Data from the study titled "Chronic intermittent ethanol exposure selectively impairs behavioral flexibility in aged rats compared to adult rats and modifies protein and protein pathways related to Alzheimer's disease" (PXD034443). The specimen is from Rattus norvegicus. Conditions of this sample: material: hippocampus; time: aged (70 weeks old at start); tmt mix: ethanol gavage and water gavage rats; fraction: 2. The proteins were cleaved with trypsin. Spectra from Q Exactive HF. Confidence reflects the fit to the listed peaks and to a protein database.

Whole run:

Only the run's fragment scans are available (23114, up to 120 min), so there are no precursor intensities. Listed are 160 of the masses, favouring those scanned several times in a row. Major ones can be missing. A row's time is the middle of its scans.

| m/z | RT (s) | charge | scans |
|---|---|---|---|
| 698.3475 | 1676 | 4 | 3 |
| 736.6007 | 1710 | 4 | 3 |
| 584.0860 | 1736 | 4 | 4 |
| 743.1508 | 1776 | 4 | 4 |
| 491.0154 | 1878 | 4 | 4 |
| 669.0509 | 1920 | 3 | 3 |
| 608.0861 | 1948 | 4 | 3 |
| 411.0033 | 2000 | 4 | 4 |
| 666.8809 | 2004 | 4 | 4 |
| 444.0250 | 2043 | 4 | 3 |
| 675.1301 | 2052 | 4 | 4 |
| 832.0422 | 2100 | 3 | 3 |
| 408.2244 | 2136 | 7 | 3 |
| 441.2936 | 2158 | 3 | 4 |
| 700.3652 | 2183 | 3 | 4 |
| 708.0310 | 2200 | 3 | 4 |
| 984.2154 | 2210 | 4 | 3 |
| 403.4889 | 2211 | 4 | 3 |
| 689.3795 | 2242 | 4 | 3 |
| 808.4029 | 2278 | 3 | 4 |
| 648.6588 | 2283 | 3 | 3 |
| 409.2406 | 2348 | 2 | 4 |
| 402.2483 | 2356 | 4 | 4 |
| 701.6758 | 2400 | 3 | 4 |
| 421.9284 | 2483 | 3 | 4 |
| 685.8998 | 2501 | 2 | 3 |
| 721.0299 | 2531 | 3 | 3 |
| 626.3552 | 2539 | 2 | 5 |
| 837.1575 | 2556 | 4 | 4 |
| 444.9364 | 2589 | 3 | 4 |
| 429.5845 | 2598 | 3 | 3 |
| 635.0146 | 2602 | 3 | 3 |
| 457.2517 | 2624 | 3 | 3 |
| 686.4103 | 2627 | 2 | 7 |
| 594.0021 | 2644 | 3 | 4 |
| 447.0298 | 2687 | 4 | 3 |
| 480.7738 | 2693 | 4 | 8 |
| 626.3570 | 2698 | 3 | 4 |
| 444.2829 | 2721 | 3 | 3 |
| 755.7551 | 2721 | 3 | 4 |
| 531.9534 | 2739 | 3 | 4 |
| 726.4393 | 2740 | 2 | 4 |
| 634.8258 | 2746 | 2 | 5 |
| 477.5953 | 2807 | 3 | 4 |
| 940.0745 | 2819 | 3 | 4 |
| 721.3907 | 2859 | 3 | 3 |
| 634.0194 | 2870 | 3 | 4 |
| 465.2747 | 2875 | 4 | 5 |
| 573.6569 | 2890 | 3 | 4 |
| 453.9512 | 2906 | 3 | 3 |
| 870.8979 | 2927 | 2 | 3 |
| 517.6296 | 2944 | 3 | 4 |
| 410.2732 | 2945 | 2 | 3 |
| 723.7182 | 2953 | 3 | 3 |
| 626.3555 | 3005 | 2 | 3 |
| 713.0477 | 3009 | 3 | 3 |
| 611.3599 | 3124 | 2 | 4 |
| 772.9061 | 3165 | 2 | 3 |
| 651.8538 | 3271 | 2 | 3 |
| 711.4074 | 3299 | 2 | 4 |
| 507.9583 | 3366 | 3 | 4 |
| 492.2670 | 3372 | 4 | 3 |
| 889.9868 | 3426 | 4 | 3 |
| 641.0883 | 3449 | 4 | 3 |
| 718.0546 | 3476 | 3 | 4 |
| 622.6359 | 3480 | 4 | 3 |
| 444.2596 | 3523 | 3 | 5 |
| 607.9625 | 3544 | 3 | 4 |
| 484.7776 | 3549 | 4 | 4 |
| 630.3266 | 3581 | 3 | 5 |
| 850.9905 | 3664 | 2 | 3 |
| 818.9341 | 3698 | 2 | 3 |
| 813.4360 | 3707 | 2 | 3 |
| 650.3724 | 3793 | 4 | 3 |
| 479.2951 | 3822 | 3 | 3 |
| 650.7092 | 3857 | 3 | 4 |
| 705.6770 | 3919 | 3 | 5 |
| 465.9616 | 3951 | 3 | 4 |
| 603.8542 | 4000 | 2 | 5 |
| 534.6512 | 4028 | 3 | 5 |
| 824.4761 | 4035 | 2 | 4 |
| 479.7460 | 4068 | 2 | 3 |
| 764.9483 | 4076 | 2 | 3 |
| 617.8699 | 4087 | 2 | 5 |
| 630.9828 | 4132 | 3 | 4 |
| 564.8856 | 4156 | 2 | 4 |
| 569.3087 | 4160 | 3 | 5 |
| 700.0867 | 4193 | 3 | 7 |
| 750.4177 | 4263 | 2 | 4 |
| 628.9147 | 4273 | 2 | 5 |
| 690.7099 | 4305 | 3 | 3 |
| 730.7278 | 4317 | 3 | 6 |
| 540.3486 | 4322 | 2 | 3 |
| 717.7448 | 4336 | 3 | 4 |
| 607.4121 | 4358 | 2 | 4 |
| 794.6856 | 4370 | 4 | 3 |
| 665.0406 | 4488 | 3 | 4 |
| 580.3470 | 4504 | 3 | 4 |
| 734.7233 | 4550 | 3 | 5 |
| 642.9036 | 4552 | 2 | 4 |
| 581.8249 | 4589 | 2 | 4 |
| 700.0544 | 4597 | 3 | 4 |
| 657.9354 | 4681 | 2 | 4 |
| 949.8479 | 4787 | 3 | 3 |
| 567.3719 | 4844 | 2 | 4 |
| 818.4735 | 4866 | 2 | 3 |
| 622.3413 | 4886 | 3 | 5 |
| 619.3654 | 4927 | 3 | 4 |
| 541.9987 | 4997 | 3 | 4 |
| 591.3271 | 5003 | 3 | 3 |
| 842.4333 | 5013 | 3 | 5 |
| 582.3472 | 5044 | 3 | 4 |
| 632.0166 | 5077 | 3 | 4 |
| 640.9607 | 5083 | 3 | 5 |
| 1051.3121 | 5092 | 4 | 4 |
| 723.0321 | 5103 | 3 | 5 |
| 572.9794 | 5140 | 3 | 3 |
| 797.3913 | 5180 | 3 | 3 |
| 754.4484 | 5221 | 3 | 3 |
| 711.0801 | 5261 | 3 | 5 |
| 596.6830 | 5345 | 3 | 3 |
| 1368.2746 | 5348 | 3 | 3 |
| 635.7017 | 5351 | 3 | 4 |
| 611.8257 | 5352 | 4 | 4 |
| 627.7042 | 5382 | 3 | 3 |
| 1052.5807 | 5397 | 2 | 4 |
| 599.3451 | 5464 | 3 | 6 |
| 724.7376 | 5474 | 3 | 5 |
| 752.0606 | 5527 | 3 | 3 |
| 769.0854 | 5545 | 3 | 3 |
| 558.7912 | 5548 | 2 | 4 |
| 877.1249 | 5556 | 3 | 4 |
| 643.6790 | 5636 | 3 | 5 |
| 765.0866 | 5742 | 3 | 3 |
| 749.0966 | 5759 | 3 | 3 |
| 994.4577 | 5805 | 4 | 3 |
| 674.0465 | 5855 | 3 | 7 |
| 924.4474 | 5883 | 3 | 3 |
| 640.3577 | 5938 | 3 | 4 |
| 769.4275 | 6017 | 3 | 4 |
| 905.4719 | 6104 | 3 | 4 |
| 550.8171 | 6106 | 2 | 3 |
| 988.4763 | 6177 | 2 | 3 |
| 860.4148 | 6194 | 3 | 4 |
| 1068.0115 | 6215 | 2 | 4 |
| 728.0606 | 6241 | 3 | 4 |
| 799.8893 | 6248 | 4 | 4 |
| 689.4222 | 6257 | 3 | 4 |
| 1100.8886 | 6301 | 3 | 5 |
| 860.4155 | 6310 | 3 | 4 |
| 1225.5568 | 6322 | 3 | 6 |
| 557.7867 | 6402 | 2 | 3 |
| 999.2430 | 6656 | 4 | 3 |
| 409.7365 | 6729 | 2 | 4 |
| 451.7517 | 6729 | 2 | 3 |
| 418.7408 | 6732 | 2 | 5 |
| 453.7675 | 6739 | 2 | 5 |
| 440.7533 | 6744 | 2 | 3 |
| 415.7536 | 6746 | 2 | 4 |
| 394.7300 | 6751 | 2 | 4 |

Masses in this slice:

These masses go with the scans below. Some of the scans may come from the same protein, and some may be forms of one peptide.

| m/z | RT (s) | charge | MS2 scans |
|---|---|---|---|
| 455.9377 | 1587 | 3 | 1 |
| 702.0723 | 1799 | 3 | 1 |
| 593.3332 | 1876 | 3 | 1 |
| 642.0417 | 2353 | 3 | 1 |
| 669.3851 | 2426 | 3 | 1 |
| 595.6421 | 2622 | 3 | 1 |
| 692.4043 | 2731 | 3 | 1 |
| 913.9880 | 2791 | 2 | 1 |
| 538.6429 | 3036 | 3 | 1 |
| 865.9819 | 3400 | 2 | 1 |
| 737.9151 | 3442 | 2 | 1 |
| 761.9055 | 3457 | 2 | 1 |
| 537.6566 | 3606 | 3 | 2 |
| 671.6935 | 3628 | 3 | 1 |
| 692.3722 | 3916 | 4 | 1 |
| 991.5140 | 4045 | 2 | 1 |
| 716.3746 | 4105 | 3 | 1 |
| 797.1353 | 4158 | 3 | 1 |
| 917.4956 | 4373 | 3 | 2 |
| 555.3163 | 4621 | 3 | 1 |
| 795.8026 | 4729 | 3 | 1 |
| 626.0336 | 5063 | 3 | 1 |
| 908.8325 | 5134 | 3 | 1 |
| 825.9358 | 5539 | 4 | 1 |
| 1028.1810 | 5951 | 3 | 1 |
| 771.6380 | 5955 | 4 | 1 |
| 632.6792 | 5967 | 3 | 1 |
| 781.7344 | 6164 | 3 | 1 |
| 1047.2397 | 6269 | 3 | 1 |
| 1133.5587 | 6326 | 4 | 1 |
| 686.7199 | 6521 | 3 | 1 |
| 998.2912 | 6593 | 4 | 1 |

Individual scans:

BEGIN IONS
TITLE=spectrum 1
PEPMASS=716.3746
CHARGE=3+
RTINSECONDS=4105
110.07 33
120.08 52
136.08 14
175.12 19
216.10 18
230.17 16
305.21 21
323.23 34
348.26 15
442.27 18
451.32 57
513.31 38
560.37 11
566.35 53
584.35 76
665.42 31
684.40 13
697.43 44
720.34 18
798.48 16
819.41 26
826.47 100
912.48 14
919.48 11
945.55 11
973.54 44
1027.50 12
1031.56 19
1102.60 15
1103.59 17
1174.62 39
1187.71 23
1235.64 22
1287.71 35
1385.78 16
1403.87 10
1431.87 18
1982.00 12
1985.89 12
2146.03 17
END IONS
Best hit: [+304.2071]-HAALEFFDSC[+57.0215]VDK[+304.2071]
Confidence: 0.99
Runners-up: none close
Fragment annotation:
110.07 → immonium H
120.08 → immonium F
305.21 → whole tag
442.27 → b1
451.32 → y1
513.31 → b2
566.35 → y2
584.35 → b3
665.42 → y3
697.43 → b4
798.48 → a5
826.47 → b5
912.48 → y5
945.55 → a6
973.54 → b6
1027.50 → y6
1102.60 → b7-H2O
1235.64 → b8

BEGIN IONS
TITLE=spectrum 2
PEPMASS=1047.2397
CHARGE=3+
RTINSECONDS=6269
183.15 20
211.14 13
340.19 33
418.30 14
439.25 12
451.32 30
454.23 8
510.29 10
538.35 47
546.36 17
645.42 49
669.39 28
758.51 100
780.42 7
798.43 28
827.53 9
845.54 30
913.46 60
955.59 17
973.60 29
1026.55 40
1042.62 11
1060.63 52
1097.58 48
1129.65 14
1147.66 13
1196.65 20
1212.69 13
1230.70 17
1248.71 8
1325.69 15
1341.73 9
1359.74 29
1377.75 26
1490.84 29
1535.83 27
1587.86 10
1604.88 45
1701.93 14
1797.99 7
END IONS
Best hit: [+304.2071]-IQVISQSSTELNPIEVAIDEMSK[+304.2071]
Confidence: 0.99
Runners-up: none close
Fragment annotation:
183.15 → int(PI-CO)
211.14 → int(PI)
340.19 → int(PIE)
418.30 → b1
439.25 → int(PIEV)
451.32 → y1
454.23 → int(ELNP)
510.29 → int(PIEVA)
538.35 → y2
546.36 → b2
645.42 → b3
669.39 → y3
758.51 → b4
780.42 → y4-H2O
798.43 → y4
827.53 → b5-H2O
845.54 → b5
913.46 → y5
955.59 → b6-H2O
973.60 → b6
1026.55 → y6
1042.62 → b7-H2O
1060.63 → b7
1097.58 → y7
1129.65 → b8-H2O
1147.66 → b8
1196.65 → y8
1230.70 → b9-H2O
1248.71 → b9
1325.69 → y9
1359.74 → b10-H2O
1377.75 → b10
1490.84 → b11
1535.83 → y11
1587.86 → b12-NH3
1604.88 → b12
1701.93 → b13
1797.99 → b14-NH3

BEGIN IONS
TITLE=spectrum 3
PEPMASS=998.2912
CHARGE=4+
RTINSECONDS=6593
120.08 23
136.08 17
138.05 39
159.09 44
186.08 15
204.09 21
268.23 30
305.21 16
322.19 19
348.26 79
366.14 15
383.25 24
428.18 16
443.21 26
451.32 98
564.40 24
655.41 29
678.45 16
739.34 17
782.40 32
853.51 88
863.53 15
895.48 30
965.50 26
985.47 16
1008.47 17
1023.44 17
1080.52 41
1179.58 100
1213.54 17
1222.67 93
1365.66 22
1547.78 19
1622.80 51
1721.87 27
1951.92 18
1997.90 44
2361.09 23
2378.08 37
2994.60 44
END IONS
Best hit: [+304.2071]-YDGPEVDVWSLGVILYTLVSGSLPFDGQNLK[+304.2071]
Confidence: 0.90
Runners-up: none close
Fragment annotation:
120.08 → immonium F
136.08 → immonium Y
159.09 → immonium W
305.21 → whole tag
443.21 → int(EVDV)
451.32 → y1
564.40 → y2
678.45 → y3
863.53 → y5
1080.52 → b7
1179.58 → b8
1222.67 → y8
1365.66 → b9
1547.78 → b11-H2O
1622.80 → b12
1721.87 → b13
2994.60 → b25-H2O

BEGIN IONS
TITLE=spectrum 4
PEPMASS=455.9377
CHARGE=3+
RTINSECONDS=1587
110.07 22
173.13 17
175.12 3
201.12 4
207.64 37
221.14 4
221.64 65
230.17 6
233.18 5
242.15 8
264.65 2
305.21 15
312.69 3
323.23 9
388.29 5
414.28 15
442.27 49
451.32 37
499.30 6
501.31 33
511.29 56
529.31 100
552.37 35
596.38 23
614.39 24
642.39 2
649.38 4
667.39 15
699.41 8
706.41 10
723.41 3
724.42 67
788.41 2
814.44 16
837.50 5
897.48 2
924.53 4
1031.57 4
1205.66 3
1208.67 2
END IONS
Best hit: [+304.2071]-HSIGDTK[+304.2071]
Confidence: 0.99
Runners-up: none close
Fragment annotation:
110.07 → immonium H
173.13 → int(SI-CO)
201.12 → int(SI)
221.64 → b1(2+)
305.21 → whole tag
312.69 → b3-H2O(2+)
414.28 → a1
442.27 → b1
451.32 → y1
501.31 → a2
511.29 → b2-H2O
529.31 → b2
552.37 → y2
614.39 → a3
642.39 → b3
649.38 → y3-H2O
667.39 → y3
699.41 → b4
706.41 → y4-H2O
724.42 → y4
814.44 → b5
837.50 → y5
897.48 → b6-H2O
924.53 → y6

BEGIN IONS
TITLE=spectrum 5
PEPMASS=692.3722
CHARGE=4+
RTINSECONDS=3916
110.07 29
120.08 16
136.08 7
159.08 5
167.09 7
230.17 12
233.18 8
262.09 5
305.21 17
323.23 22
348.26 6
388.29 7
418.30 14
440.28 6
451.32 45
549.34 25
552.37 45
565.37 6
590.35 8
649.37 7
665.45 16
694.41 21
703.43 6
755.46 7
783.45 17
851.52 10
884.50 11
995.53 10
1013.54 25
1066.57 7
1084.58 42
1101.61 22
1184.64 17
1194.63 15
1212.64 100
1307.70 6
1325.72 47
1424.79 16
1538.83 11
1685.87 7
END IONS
Best hit: [+304.2071]-IMPHTEAQIVNM[+15.9949]ETGELTK[+304.2071]
Confidence: 0.99
Runners-up: none close
Fragment annotation:
110.07 → immonium H
159.08 → int(TG)
262.09 → int(NM[+15.9949])
305.21 → whole tag
418.30 → b1
451.32 → y1
549.34 → b2
552.37 → y2
665.45 → y3
755.46 → a4
783.45 → b4
851.52 → y5
884.50 → b5
995.53 → b6-H2O
1013.54 → b6
1066.57 → b7-H2O
1084.58 → b7
1184.64 → a8
1194.63 → b8-H2O
1212.64 → b8
1307.70 → b9-H2O
1325.72 → b9
1424.79 → b10
1538.83 → b11
1685.87 → b12

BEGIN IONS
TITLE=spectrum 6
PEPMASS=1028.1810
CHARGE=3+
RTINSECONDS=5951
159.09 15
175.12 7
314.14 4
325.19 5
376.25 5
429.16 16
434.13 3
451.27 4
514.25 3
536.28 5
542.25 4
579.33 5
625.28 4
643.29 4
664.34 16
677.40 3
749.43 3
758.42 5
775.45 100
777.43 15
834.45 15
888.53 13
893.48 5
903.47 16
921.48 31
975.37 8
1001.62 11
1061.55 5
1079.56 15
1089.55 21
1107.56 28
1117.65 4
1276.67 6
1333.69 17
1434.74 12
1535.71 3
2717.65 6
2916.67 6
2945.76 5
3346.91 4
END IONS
Best hit: [+304.2071]-AC[+57.0215]QLGSWPTDDLTGC[+57.0215]DLIPVQYLR
Confidence: 0.99
Runners-up: none close
Fragment annotation:
159.09 → immonium W
175.12 → y1
314.14 → int(PTD)
325.19 → int(PVQ)
376.25 → b1
429.16 → int(PTDD)
434.13 → int(TGC[+57.0215]D)
451.27 → y3
536.28 → b2
542.25 → int(PTDDL)
579.33 → y4
643.29 → int(PTDDLT)
664.34 → b3
749.43 → a4
758.42 → y6-NH3
775.45 → y6
777.43 → b4
834.45 → b5
888.53 → y7
893.48 → a6
903.47 → b6-H2O
921.48 → b6
1001.62 → y8
1079.56 → a7
1089.55 → b7-H2O
1107.56 → b7
1276.67 → y10
1333.69 → y11
1434.74 → y12
1535.71 → b11

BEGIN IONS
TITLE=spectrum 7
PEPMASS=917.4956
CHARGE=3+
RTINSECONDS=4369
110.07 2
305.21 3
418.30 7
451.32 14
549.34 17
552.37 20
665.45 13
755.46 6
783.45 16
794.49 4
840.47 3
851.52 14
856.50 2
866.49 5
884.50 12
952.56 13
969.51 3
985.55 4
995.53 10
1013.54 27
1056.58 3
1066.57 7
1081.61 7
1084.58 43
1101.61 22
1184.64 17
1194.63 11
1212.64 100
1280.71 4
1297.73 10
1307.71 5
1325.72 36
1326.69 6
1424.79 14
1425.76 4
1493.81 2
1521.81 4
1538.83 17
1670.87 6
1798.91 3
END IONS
Relative to scan 5, this peptide measures about 15.99 Da lighter. Recurring here: scan 5's b8, b9, b10, b11, y1, y2, y3 and y5.
Best hit: [+304.2071]-IMPHTEAQIVNMETGELTK[+304.2071]
Confidence: 0.99
Runners-up: none close
Fragment annotation:
110.07 → immonium H
305.21 → whole tag
418.30 → b1
451.32 → y1
549.34 → b2
552.37 → y2
665.45 → y3
755.46 → a4
783.45 → b4
794.49 → y4
851.52 → y5
856.50 → a5
866.49 → b5-H2O
884.50 → b5
952.56 → y6
985.55 → a6
995.53 → b6-H2O
1013.54 → b6
1056.58 → a7
1066.57 → b7-H2O
1081.61 → y7
1084.58 → b7
1184.64 → a8
1194.63 → b8-H2O
1212.64 → b8
1297.73 → a9
1307.71 → b9-H2O
1325.72 → b9
1326.69 → y9
1424.79 → b10
1425.76 → y10
1521.81 → b11-NH3
1538.83 → b11
1798.91 → b13

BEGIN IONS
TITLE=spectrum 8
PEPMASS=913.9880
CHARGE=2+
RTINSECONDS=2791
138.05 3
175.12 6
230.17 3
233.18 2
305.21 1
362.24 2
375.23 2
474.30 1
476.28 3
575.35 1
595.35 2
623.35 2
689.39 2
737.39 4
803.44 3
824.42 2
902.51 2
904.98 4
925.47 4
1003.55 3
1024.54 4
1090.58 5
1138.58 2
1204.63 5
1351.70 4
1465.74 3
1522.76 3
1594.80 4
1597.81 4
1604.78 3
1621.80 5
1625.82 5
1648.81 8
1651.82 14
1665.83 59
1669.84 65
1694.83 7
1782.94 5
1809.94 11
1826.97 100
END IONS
Best hit: [+304.2071]-GNFNSTVNNTVTVR
Confidence: 0.99
Runners-up: none close
Fragment annotation:
175.12 → y1
305.21 → whole tag
362.24 → b1
375.23 → y3
474.30 → y4
476.28 → b2
575.35 → y5
595.35 → a3
623.35 → b3
689.39 → y6
737.39 → b4
803.44 → y7
824.42 → b5
902.51 → y8
904.98 → precursor-H2O(2+)
925.47 → b6
1003.55 → y9
1024.54 → b7
1090.58 → y10
1138.58 → b8
1204.63 → y11
1351.70 → y12
1465.74 → y13
1826.97 → precursor

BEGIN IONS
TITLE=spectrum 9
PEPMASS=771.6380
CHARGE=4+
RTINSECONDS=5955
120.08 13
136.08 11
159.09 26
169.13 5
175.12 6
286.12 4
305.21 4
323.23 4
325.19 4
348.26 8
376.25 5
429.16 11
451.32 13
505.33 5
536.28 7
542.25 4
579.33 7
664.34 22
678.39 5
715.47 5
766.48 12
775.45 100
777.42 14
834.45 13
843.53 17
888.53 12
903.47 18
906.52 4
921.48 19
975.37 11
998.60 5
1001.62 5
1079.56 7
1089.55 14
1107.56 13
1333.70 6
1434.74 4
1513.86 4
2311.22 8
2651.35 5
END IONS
Best hit: [+304.2071]-AC[+57.0215]QLGSWPTDDLTGC[+57.0215]DLIPVQYLR at M+1
Confidence: 0.99
Runners-up: none close
Fragment annotation:
136.08 → immonium Y
159.09 → immonium W
175.12 → y1
305.21 → whole tag
325.19 → int(PVQ)
348.26 → a1
376.25 → b1
429.16 → int(PTDD)
536.28 → b2
542.25 → int(PTDDL)
579.33 → y4
664.34 → b3
678.39 → y5
775.45 → y6
777.42 → b4
834.45 → b5
888.53 → y7
903.47 → b6-H2O
921.48 → b6
1001.62 → y8
1079.56 → a7
1089.55 → b7-H2O
1107.56 → b7
1333.70 → y11
1434.74 → y12

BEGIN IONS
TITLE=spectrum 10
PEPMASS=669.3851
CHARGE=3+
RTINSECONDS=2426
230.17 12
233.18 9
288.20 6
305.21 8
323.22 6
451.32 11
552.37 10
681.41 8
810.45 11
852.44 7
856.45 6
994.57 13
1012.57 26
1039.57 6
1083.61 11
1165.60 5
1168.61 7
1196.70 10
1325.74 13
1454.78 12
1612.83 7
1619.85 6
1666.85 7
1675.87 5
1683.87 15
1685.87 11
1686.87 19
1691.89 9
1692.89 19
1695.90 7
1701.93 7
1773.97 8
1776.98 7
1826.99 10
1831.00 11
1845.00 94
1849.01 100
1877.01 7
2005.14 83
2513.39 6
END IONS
Best hit: [+304.2071]-C[+57.0215]K[+304.2071]DALEETK[+304.2071]
Confidence: 0.99
Runners-up: none close
Fragment annotation:
305.21 → whole tag
451.32 → y1
552.37 → y2
681.41 → y3
810.45 → y4
994.57 → y6
1012.57 → b3
1083.61 → b4
1196.70 → b5
1325.74 → b6
1454.78 → b7

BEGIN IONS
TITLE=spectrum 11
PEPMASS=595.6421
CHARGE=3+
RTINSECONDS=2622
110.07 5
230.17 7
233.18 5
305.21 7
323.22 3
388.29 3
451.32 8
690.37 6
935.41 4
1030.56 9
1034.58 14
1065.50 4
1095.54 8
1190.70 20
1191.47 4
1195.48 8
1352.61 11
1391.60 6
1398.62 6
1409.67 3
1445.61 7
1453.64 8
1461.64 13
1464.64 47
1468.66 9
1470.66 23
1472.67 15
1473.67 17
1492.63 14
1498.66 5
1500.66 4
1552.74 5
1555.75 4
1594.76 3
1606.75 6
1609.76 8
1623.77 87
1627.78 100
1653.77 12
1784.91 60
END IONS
Best hit: unassigned

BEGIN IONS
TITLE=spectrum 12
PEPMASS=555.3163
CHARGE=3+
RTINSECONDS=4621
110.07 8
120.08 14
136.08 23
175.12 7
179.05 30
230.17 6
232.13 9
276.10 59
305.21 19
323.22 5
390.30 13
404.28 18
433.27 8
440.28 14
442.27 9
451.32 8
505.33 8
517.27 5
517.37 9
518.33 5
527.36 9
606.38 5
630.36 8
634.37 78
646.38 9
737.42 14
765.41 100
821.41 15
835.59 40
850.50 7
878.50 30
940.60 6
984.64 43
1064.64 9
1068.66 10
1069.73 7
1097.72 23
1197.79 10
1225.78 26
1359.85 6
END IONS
Best hit: [+304.2071]-QLC[+57.0215]DVILVAGDR at M+1
Confidence: 0.55
Runners-up: none close
Fragment annotation:
175.12 → y1
305.21 → whole tag
433.27 → b1
517.27 → y5
630.36 → y6
821.41 → b4

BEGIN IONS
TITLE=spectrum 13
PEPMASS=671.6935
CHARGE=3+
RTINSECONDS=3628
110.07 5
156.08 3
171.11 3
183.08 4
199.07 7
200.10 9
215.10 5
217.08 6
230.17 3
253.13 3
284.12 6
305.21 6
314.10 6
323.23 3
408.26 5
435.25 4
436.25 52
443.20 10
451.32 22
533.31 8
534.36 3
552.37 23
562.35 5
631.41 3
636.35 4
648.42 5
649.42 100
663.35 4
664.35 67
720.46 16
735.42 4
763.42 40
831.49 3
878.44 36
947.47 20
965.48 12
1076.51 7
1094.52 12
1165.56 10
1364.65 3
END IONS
Best hit: [+304.2071]-MPMVDSEAQAPTK[+304.2071]
Confidence: 0.99
Runners-up: none close
Fragment annotation:
199.07 → int(SE-H2O)
200.10 → int(AQ)
215.10 → int(VD)
217.08 → int(SE)
305.21 → whole tag
408.26 → a1
436.25 → b1
443.20 → int(PMVD)
451.32 → y1
533.31 → b2
534.36 → y2-H2O
552.37 → y2
631.41 → y3-H2O
636.35 → a3
649.42 → y3
664.35 → b3
720.46 → y4
735.42 → a4
763.42 → b4
831.49 → y5-NH3
878.44 → b5
947.47 → b6-H2O
965.48 → b6
1076.51 → b7-H2O
1094.52 → b7
1165.56 → b8
1364.65 → b10

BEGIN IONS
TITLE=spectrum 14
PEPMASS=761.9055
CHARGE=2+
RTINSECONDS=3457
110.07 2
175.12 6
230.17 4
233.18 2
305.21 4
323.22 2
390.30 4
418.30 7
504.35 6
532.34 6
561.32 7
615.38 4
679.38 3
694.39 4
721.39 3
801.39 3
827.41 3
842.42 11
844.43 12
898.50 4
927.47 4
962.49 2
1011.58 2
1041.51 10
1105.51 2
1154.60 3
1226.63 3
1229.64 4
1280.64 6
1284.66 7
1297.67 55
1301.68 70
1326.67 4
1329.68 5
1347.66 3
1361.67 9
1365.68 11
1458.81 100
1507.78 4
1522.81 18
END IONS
Best hit: [+304.2071]-LNM[+15.9949]PGELC[+57.0215]IR
Confidence: 0.90
Runners-up: none close
Fragment annotation:
175.12 → y1
305.21 → whole tag
390.30 → a1
418.30 → b1
504.35 → a2
532.34 → b2
561.32 → y4
615.38 → b3-CH4SO
679.38 → b3
827.41 → y7-NH3
844.43 → y7
898.50 → b6-CH4SO
927.47 → y8-CH4SO
962.49 → b6
1011.58 → b7-CH4SO
1041.51 → y9-CH4SO
1105.51 → y9
1522.81 → precursor

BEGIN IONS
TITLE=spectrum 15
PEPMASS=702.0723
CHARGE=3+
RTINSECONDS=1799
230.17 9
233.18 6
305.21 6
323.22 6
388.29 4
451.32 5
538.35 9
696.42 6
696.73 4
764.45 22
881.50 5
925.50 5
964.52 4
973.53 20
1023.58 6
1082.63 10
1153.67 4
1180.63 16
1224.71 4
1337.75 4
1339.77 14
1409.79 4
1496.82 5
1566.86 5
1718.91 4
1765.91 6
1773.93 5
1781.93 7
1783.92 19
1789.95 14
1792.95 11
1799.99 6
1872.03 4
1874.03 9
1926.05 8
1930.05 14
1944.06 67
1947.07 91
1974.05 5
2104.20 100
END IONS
Best hit: [+304.2071]-ETK[+304.2071]NAANASASK[+304.2071]
Confidence: 0.75
Runners-up: none close
Fragment annotation:
305.21 → whole tag
451.32 → y1
538.35 → y2
696.42 → y4
881.50 → y6
1023.58 → y8

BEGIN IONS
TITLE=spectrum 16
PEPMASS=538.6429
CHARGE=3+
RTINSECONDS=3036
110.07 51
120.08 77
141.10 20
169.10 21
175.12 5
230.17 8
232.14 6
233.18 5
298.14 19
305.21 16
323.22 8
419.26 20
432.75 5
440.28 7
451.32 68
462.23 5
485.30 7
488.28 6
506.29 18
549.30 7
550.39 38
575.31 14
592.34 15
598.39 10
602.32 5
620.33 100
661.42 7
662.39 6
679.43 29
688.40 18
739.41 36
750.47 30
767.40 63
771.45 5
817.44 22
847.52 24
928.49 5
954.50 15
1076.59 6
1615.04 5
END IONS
Best hit: [+304.2071]-NSNFPAEVK[+304.2071]
Confidence: 0.99
Runners-up: none close
Fragment annotation:
120.08 → immonium F
141.10 → int(PA-CO)
169.10 → int(PA)
298.14 → int(PAE)
305.21 → whole tag
419.26 → b1
451.32 → y1
488.28 → b2-H2O
506.29 → b2
550.39 → y2
592.34 → a3
602.32 → b3-H2O
620.33 → b3
661.42 → y3-H2O
679.43 → y3
739.41 → a4
750.47 → y4
767.40 → b4
847.52 → y5

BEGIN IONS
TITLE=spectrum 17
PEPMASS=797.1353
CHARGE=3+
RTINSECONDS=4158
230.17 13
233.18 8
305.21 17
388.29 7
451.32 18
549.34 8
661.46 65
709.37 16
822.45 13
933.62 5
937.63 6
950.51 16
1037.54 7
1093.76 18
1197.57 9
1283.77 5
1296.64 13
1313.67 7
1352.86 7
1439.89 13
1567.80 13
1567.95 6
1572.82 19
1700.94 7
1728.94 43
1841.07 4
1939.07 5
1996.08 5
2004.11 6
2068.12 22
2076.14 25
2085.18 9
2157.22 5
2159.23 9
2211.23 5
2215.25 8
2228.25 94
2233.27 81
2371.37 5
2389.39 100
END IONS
Best hit: [+304.2071]-PFC[+57.0215]LQSC[+57.0215]VK[+304.2071]PLK[+304.2071]
Confidence: 0.99
Runners-up: none close
Fragment annotation:
305.21 → whole tag
451.32 → y1
549.34 → b2
661.46 → y3
709.37 → b3
822.45 → b4
950.51 → b5
1037.54 → b6
1093.76 → y4
1197.57 → b7
1296.64 → b8
1352.86 → y6
1439.89 → y7
1567.95 → y8
1700.94 → a9
1728.94 → b9
1841.07 → y10
1939.07 → b11
2389.39 → precursor

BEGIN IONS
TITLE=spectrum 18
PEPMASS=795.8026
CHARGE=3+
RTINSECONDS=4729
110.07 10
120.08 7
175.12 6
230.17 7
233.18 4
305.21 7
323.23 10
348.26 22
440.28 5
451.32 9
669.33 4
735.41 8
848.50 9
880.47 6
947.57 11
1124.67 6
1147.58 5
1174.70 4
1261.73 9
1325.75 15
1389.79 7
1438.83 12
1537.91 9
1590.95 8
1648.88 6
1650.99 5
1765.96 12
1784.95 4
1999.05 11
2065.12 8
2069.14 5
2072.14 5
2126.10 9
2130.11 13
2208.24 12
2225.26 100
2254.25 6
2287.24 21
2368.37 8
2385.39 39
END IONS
Best hit: [+304.2071]-K[+304.2071]C[+57.0215]VQSNIVLLTQAFR
Confidence: 0.99
Runners-up: none close
Fragment annotation:
120.08 → immonium F
175.12 → y1
305.21 → whole tag
735.41 → y6
848.50 → y7
947.57 → y8
1124.67 → b4
1174.70 → y10
1261.73 → y11
1325.75 → b6
1389.79 → y12
1438.83 → b7
1537.91 → b8
1648.88 → y14
1650.99 → b9
2385.39 → precursor

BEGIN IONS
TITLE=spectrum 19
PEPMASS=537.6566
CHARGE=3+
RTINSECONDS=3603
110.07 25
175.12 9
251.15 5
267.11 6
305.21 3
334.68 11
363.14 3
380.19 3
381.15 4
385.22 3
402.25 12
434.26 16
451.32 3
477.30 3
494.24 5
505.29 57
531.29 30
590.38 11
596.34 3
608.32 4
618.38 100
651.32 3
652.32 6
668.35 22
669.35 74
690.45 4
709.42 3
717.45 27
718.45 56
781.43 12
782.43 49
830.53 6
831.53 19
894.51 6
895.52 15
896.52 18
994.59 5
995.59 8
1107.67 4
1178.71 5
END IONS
Best hit: [+304.2071]-EALVIIHENIR
Confidence: 0.99
Runners-up: none close
Fragment annotation:
110.07 → immonium H
175.12 → y1
251.15 → int(IH)
267.11 → int(HE)
305.21 → whole tag
334.68 → y5(2+)
363.14 → int(HEN-H2O)
380.19 → int(IHE)
381.15 → int(HEN)
385.22 → y3-NH3
402.25 → y3
434.26 → b1
477.30 → a2
494.24 → int(IHEN)
505.29 → b2
531.29 → y4
590.38 → a3
618.38 → b3
651.32 → y5-NH3
668.35 → y5
717.45 → b4
781.43 → y6
830.53 → b5
894.51 → y7

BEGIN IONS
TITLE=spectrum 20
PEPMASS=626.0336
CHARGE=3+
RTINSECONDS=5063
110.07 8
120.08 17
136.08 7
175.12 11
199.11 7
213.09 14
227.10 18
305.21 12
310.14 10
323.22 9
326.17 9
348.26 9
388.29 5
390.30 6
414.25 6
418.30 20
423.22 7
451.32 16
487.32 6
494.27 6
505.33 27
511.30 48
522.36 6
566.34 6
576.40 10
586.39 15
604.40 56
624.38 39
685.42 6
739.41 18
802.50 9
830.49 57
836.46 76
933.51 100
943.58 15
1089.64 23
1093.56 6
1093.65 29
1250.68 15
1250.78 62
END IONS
Best hit: [+304.2071]-ISVPELPPDLPPAAR
Confidence: 0.99
Runners-up: none close
Fragment annotation:
175.12 → y1
199.11 → int(PE-CO)
213.09 → int(PD)
227.10 → int(PE)
305.21 → whole tag
310.14 → int(PPD)
326.17 → int(VPE)
390.30 → a1
414.25 → y4
418.30 → b1
423.22 → int(LPPD)
487.32 → b2-H2O
494.27 → y5-NH3
505.33 → b2
511.30 → y5
576.40 → a3
586.39 → b3-H2O
604.40 → b3
624.38 → y6
739.41 → y7
802.50 → a5
830.49 → b5
836.46 → y8
933.51 → y9
943.58 → b6

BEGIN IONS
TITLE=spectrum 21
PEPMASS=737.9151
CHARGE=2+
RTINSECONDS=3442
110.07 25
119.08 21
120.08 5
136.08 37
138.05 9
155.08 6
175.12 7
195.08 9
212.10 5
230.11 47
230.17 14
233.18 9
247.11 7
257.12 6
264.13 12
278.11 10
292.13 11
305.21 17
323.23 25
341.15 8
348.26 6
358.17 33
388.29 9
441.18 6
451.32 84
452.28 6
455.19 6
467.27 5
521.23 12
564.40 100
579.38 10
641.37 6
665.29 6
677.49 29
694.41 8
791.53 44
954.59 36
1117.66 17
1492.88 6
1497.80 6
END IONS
Best hit: TQQYYNILK[+304.2071]
Confidence: 0.99
Runners-up: none close
Fragment annotation:
136.08 → immonium Y
212.10 → b2-H2O
230.11 → b2
257.12 → int(QQ)
264.13 → int(QY-CO)
278.11 → int(YN)
292.13 → int(QY)
305.21 → whole tag
341.15 → b3-NH3
358.17 → b3
441.18 → int(YYN)
451.32 → y1
455.19 → int(QYY)
521.23 → b4
564.40 → y2
677.49 → y3
791.53 → y4
954.59 → y5
1117.66 → y6

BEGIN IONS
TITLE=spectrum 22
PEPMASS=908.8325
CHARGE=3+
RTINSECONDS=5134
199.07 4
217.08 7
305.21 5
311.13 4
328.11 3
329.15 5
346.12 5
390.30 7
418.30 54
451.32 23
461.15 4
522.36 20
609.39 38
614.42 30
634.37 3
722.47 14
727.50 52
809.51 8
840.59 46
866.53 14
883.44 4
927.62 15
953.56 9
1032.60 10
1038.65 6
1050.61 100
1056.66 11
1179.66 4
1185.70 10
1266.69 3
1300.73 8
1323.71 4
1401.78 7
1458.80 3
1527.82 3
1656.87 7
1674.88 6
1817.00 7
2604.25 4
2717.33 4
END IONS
Best hit: [+304.2071]-IPVLLSEEDTGSEPSGSLSAK[+304.2071]
Confidence: 0.99
Runners-up: none close
Fragment annotation:
199.07 → int(SE-H2O)
217.08 → int(SE)
305.21 → whole tag
328.11 → int(SEE-H2O)
329.15 → int(PSGS)
346.12 → int(SEE)
390.30 → a1
418.30 → b1
451.32 → y1
461.15 → int(SEED)
522.36 → y2
609.39 → y3
614.42 → b3
722.47 → y4
727.50 → b4
809.51 → y5
840.59 → b5
866.53 → y6
927.62 → b6
953.56 → y7
1032.60 → y8-H2O
1038.65 → b7-H2O
1050.61 → y8
1056.66 → b7
1179.66 → y9
1185.70 → b8
1266.69 → y10
1300.73 → b9
1323.71 → y11
1401.78 → b10
1458.80 → b11
1527.82 → b12-H2O
1656.87 → b13-H2O
1674.88 → b13

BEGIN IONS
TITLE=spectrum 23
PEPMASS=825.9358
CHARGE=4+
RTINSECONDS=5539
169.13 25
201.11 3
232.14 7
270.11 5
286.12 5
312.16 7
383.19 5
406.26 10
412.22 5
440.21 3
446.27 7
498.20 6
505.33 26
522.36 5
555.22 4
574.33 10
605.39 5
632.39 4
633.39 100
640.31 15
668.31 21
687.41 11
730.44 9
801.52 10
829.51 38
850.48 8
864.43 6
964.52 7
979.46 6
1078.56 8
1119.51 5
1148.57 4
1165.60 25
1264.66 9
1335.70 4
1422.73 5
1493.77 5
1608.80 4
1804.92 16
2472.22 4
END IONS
Best hit: [+304.2071]-TVQPVPMGPDGLPVDASAVSNNYIQTLGR
Confidence: 0.99
Runners-up: none close
Fragment annotation:
232.14 → y2
270.11 → int(GPD)
286.12 → int(PMG)
312.16 → int(PVD)
383.19 → int(PDGL)
406.26 → b1
446.27 → y4
498.20 → int(PMGPD)
505.33 → b2
555.22 → int(PMGPDG)
574.33 → y5
605.39 → a3
633.39 → b3
687.41 → y6
730.44 → b4
801.52 → a5
829.51 → b5
850.48 → y7
964.52 → y8
1078.56 → y9
1148.57 → y10-NH3
1165.60 → y10
1264.66 → y11
1335.70 → y12
1422.73 → y13
1493.77 → y14
1608.80 → y15
1804.92 → y17
2472.22 → y24

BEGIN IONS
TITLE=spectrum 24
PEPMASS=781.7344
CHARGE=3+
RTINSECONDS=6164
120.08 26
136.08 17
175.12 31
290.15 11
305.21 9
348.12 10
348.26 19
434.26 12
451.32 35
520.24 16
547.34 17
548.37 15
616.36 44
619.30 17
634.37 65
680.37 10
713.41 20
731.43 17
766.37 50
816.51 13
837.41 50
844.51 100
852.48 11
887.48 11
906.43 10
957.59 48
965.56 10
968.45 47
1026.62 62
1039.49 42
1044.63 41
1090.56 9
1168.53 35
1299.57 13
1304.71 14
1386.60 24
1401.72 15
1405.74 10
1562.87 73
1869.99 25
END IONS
Best hit: [+304.2071]-EISPLLSMEAMAFVTEDR
Confidence: 0.99
Runners-up: none close
Fragment annotation:
120.08 → immonium F
175.12 → y1
290.15 → y2
305.21 → whole tag
348.12 → int(SME)
434.26 → b1
520.24 → y4
547.34 → b2
616.36 → b3-H2O
619.30 → y5
634.37 → b3
713.41 → b4-H2O
731.43 → b4
766.37 → y6
816.51 → a5
837.41 → y7
844.51 → b5
957.59 → b6
968.45 → y8
1026.62 → b7-H2O
1039.49 → y9
1044.63 → b7
1168.53 → y10
1299.57 → y11
1304.71 → b9
1386.60 → y12

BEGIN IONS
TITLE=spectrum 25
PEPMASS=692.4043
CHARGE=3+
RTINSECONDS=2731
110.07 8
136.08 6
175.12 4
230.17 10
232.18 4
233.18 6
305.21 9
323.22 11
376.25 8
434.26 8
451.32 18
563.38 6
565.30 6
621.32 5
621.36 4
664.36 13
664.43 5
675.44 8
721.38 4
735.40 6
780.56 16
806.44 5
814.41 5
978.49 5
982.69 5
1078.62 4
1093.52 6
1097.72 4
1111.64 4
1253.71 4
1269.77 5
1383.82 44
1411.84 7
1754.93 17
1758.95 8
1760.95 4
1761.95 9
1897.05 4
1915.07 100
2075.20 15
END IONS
Best hit: [+304.2071]-EMVAAGDN[+0.9840]K[+304.2071]VK[+304.2071]
Confidence: 0.99
Runners-up: none close
Fragment annotation:
305.21 → whole tag
434.26 → b1
451.32 → y1
565.30 → b2
664.36 → b3
735.40 → b4
806.44 → b5
978.49 → b7
982.69 → y3
1093.52 → b8
1097.72 → y4
1269.77 → y6
1411.84 → y8
2075.20 → precursor

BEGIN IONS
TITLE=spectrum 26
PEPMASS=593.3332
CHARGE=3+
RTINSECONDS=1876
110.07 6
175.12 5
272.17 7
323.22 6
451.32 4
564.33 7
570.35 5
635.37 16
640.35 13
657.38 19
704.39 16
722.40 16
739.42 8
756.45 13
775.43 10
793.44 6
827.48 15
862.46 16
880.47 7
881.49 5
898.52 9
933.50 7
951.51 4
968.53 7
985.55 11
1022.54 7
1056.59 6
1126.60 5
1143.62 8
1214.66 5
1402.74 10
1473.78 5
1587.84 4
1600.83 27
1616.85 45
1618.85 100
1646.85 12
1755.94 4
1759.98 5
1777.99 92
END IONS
Best hit: [+304.2071]-ASTASASAAVSAARPR
Confidence: 0.99
Runners-up: none close
Fragment annotation:
175.12 → y1
272.17 → y2
564.33 → b3
570.35 → y5
635.37 → b4
640.35 → y6-NH3
657.38 → y6
704.39 → b5-H2O
722.40 → b5
739.42 → y7-NH3
756.45 → y7
775.43 → b6-H2O
793.44 → b6
827.48 → y8
862.46 → b7-H2O
880.47 → b7
881.49 → y9-NH3
898.52 → y9
933.50 → b8-H2O
951.51 → b8
968.53 → y10-NH3
985.55 → y10
1022.54 → b9
1056.59 → y11
1126.60 → y12-NH3
1143.62 → y12
1214.66 → y13
1402.74 → y15
1777.99 → precursor

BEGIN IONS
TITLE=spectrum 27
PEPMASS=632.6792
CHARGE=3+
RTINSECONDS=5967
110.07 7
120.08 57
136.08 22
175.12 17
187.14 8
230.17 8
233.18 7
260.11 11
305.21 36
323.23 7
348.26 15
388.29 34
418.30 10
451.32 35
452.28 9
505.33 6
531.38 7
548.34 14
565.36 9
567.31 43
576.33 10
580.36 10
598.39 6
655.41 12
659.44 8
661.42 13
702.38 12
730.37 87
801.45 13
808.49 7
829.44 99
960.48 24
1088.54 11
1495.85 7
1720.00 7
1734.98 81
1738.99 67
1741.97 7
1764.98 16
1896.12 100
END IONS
Best hit: [+304.2071]-FDYVMQFLN[-17.0265]K[+304.2071]
Confidence: 0.70
Runners-up: none close
Fragment annotation:
120.08 → immonium F
136.08 → immonium Y
260.11 → int(MQ)
305.21 → whole tag
451.32 → y1
452.28 → b1
548.34 → y2
567.31 → b2
661.42 → y3
702.38 → a3
730.37 → b3
801.45 → a4
808.49 → y4
829.44 → b4
960.48 → b5
1088.54 → b6

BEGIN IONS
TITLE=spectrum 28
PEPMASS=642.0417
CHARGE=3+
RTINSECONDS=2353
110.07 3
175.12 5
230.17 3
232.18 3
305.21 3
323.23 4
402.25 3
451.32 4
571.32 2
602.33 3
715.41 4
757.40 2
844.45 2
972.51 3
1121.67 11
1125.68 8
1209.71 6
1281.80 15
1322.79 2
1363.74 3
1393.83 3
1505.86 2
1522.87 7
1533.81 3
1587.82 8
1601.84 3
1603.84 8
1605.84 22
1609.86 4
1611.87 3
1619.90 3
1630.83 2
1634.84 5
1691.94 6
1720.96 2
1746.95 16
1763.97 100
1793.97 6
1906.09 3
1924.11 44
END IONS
Best hit: [+304.2071]-NTK[+304.2071]QEIAEINR
Confidence: 0.90
Runners-up: none close
Fragment annotation:
175.12 → y1
305.21 → whole tag
402.25 → y3
602.33 → y5
715.41 → y6
844.45 → y7
972.51 → y8
1209.71 → b5
1322.79 → b6
1393.83 → b7
1505.86 → y10
1522.87 → b8
1924.11 → precursor

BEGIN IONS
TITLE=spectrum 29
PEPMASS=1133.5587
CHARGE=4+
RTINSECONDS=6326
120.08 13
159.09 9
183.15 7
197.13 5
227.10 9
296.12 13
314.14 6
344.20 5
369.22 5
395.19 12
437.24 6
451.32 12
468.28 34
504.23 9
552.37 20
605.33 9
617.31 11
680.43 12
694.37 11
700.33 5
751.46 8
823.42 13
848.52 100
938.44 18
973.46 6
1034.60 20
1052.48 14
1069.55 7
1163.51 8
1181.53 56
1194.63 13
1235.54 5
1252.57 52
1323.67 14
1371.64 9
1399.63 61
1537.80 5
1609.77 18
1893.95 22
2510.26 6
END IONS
Best hit: [+304.2071]-YPEEDNEAFPLPESVPVFC[+57.0215]LPMGATIEC[+57.0215]WPAQTK[+304.2071]
Confidence: 0.99
Runners-up: none close
Fragment annotation:
120.08 → immonium F
159.09 → immonium W
197.13 → int(VP)
227.10 → int(PE)
296.12 → int(PES-H2O)
314.14 → int(PES)
344.20 → int(PVF)
437.24 → int(PLPE)
451.32 → y1
468.28 → b1
504.23 → int(PVFC[+57.0215])
552.37 → y2
617.31 → int(PVFC[+57.0215]L)
680.43 → y3
694.37 → b3
751.46 → y4
823.42 → b4
848.52 → y5
938.44 → b5
1034.60 → y6
1052.48 → b6
1163.51 → b7-H2O
1181.53 → b7
1194.63 → y7
1235.54 → b8-NH3
1252.57 → b8
1323.67 → y8
1371.64 → a9
1399.63 → b9
1537.80 → y10
1609.77 → b11
1893.95 → y14
2510.26 → y19

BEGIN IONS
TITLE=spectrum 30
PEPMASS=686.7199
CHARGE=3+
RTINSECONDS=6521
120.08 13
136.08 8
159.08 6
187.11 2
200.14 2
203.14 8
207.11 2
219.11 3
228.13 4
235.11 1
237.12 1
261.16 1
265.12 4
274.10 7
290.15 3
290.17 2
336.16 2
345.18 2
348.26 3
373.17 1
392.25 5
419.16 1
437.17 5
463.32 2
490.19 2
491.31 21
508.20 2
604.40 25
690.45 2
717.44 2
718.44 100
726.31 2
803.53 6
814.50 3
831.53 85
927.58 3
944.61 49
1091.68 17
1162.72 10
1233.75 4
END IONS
Best hit: [+304.2071]-SVINLLFAAYTGDVSAL
Confidence: 0.99
Runners-up: none close
Fragment annotation:
120.08 → immonium F
136.08 → immonium Y
159.08 → int(TG)
187.11 → int(VS)
200.14 → int(IN-CO)
203.14 → y2
207.11 → int(AY-CO)
219.11 → int(FA)
228.13 → int(IN)
235.11 → int(AY)
237.12 → int(YT-CO)
261.16 → int(LF)
265.12 → int(YT)
274.10 → int(TGD)
290.15 → int(FAA)
290.17 → y3
336.16 → int(AYT)
373.17 → int(TGDV)
392.25 → b1
437.17 → int(YTGD)
463.32 → a2
491.31 → b2
604.40 → b3
690.45 → a4
718.44 → b4
803.53 → a5
814.50 → b5-NH3
831.53 → b5
927.58 → b6-NH3
944.61 → b6
1091.68 → b7
1162.72 → b8
1233.75 → b9

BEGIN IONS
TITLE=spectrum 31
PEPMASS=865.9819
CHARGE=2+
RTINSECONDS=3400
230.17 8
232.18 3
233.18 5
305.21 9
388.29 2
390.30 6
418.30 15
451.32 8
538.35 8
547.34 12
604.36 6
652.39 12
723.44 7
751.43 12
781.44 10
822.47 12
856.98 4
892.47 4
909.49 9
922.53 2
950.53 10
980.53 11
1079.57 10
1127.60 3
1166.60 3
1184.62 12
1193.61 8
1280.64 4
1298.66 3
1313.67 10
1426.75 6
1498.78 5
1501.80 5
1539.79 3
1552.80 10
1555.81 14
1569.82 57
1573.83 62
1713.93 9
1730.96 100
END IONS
Best hit: [+304.2071]-LEGFAQENSK[+304.2071]
Confidence: 0.99
Runners-up: none close
Fragment annotation:
305.21 → whole tag
390.30 → a1
418.30 → b1
451.32 → y1
538.35 → y2
547.34 → b2
604.36 → b3
652.39 → y3
723.44 → a4
751.43 → b4
781.44 → y4
822.47 → b5
856.98 → precursor-H2O(2+)
892.47 → y5-NH3
909.49 → y5
922.53 → a6
950.53 → b6
980.53 → y6
1079.57 → b7
1127.60 → y7
1166.60 → y8-H2O
1184.62 → y8
1193.61 → b8
1280.64 → b9
1313.67 → y9
1730.96 → precursor

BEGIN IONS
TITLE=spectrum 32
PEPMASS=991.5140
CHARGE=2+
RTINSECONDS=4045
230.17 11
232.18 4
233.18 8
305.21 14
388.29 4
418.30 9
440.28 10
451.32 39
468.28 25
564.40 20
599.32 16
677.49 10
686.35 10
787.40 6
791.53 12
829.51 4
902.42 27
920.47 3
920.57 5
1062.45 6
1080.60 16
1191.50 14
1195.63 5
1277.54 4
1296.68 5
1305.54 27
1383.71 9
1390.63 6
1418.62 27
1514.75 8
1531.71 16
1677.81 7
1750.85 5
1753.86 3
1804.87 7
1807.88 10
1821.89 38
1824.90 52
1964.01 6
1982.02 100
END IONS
Best hit: [+304.2071]-YMSTDC[+57.0215]ENLLK[+304.2071]
Confidence: 0.99
Runners-up: none close
Fragment annotation:
305.21 → whole tag
440.28 → a1
451.32 → y1
468.28 → b1
564.40 → y2
599.32 → b2
677.49 → y3
686.35 → b3
787.40 → b4
791.53 → y4
902.42 → b5
920.57 → y5
1062.45 → b6
1080.60 → y6
1191.50 → b7
1195.63 → y7
1277.54 → a8
1296.68 → y8
1305.54 → b8
1383.71 → y9
1390.63 → a9
1418.62 → b9
1514.75 → y10
1531.71 → b10
1982.02 → precursor

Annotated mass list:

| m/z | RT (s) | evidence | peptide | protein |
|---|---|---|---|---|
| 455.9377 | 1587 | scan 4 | [+304.2071]-HSIGDTK[+304.2071] | Gls |
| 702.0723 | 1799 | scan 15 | [+304.2071]-ETK[+304.2071]NAANASASK[+304.2071] (uncertain) | - |
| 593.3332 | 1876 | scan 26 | [+304.2071]-ASTASASAAVSAARPR | Mark2 |
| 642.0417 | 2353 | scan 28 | [+304.2071]-NTK[+304.2071]QEIAEINR | KRT6A of Homo sapiens (or a close relative), a contaminant |
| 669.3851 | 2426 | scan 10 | [+304.2071]-C[+57.0215]K[+304.2071]DALEETK[+304.2071] | Dock10 |
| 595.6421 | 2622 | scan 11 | unlabelled | - |
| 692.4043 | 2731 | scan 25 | [+304.2071]-EMVAAGDN[+0.9840]K[+304.2071]VK[+304.2071] | Gls |
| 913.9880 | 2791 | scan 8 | [+304.2071]-GNFNSTVNNTVTVR | Dock10 |
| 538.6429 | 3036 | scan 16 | [+304.2071]-NSNFPAEVK[+304.2071] | Dock10 |
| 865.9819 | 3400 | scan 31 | [+304.2071]-LEGFAQENSK[+304.2071] | Grm5 |
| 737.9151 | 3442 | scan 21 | TQQYYNILK[+304.2071] | Acsf2 |
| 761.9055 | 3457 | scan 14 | [+304.2071]-LNM[+15.9949]PGELC[+57.0215]IR | Acsf2 |
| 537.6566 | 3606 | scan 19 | [+304.2071]-EALVIIHENIR | Acsf2 |
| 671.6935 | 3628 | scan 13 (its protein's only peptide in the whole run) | [+304.2071]-MPMVDSEAQAPTK[+304.2071] | Chrm1 (rests on one peptide) |
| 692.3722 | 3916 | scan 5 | [+304.2071]-IMPHTEAQIVNM[+15.9949]ETGELTK[+304.2071] | Acsf2 |
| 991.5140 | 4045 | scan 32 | [+304.2071]-YMSTDC[+57.0215]ENLLK[+304.2071] | Mark2 (or a close relative) |
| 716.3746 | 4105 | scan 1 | [+304.2071]-HAALEFFDSC[+57.0215]VDK[+304.2071] | Dennd4b |
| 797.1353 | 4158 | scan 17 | [+304.2071]-PFC[+57.0215]LQSC[+57.0215]VK[+304.2071]PLK[+304.2071] | Gls |
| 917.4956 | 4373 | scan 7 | [+304.2071]-IMPHTEAQIVNMETGELTK[+304.2071] | Acsf2 |
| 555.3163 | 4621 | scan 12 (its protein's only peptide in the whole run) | [+304.2071]-QLC[+57.0215]DVILVAGDR at M+1 (uncertain) | Klhl5, if the peptide is right (rests on one peptide) |
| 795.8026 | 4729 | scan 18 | [+304.2071]-K[+304.2071]C[+57.0215]VQSNIVLLTQAFR | Gls |
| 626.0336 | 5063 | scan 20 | [+304.2071]-ISVPELPPDLPPAAR | Dennd4b |
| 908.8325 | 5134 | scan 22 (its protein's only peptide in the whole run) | [+304.2071]-IPVLLSEEDTGSEPSGSLSAK[+304.2071] | Ttbk1 (rests on one peptide) |
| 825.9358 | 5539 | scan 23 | [+304.2071]-TVQPVPMGPDGLPVDASAVSNNYIQTLGR | Ctnnd1 |
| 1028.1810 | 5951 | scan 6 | [+304.2071]-AC[+57.0215]QLGSWPTDDLTGC[+57.0215]DLIPVQYLR | Grm5 |
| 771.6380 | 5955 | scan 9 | [+304.2071]-AC[+57.0215]QLGSWPTDDLTGC[+57.0215]DLIPVQYLR at M+1 | Grm5 |
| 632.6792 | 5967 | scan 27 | [+304.2071]-FDYVMQFLN[-17.0265]K[+304.2071] (uncertain) | Gls, if the peptide is right |
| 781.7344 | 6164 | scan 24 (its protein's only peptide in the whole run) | [+304.2071]-EISPLLSMEAMAFVTEDR | Trpc4ap (rests on one peptide) |
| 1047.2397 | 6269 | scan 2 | [+304.2071]-IQVISQSSTELNPIEVAIDEMSK[+304.2071] | Dock10 |
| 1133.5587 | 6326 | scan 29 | [+304.2071]-YPEEDNEAFPLPESVPVFC[+57.0215]LPMGATIEC[+57.0215]WPAQTK[+304.2071] | Dennd4b |
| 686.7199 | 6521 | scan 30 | [+304.2071]-SVINLLFAAYTGDVSAL | Gls |
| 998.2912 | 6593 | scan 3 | [+304.2071]-YDGPEVDVWSLGVILYTLVSGSLPFDGQNLK[+304.2071] | Mark2 (or a close relative) |

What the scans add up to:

- Scans 1, 20 and 29: 3 peptides of DENN domain containing 4B (Dennd4b, F1LTT7). These scans cover residues 230-263, 654-666 and 1089-1103 of its 1514 residues.
- Scans 2, 8, 10 and 16: 4 peptides of Dedicator of cytokinesis 10 (Dock10, A0A8I6ADN8). These scans cover residues 203-216, 1054-1062, 1659-1667 and 2028-2050 of its 2200 residues.
- Scans 3, 26 and 32: 3 peptides of Serine/threonine-protein kinase MARK2 (Mark2, A0A8I5Y7M0). These scans cover residues 226-256, 272-282 and 510-525 of its 841 residues. 2 of the peptides could also come from a close relative.
- Scans 4, 17, 18, 25 and 30: 5 peptides of Glutaminase kidney isoform, mitochondrial (Gls, P13264). These scans cover residues 127-137, 207-221, 278-284, 286-297 and 558-574 of its 674 residues. Scan 27 may belong here too.
- Scans 5, 7, 14, 19 and 21: 4 peptides of Medium-chain acyl-CoA ligase ACSF2, mitochondrial (Acsf2, Q499N5). These scans cover residues 89-99, 183-191 and 436-464 of its 615 residues.
- Scans 6, 9 and 31: 2 peptides of Metabotropic glutamate receptor 5 (Grm5, P31424). These scans cover residues 366-375 and 550-573 of its 1203 residues.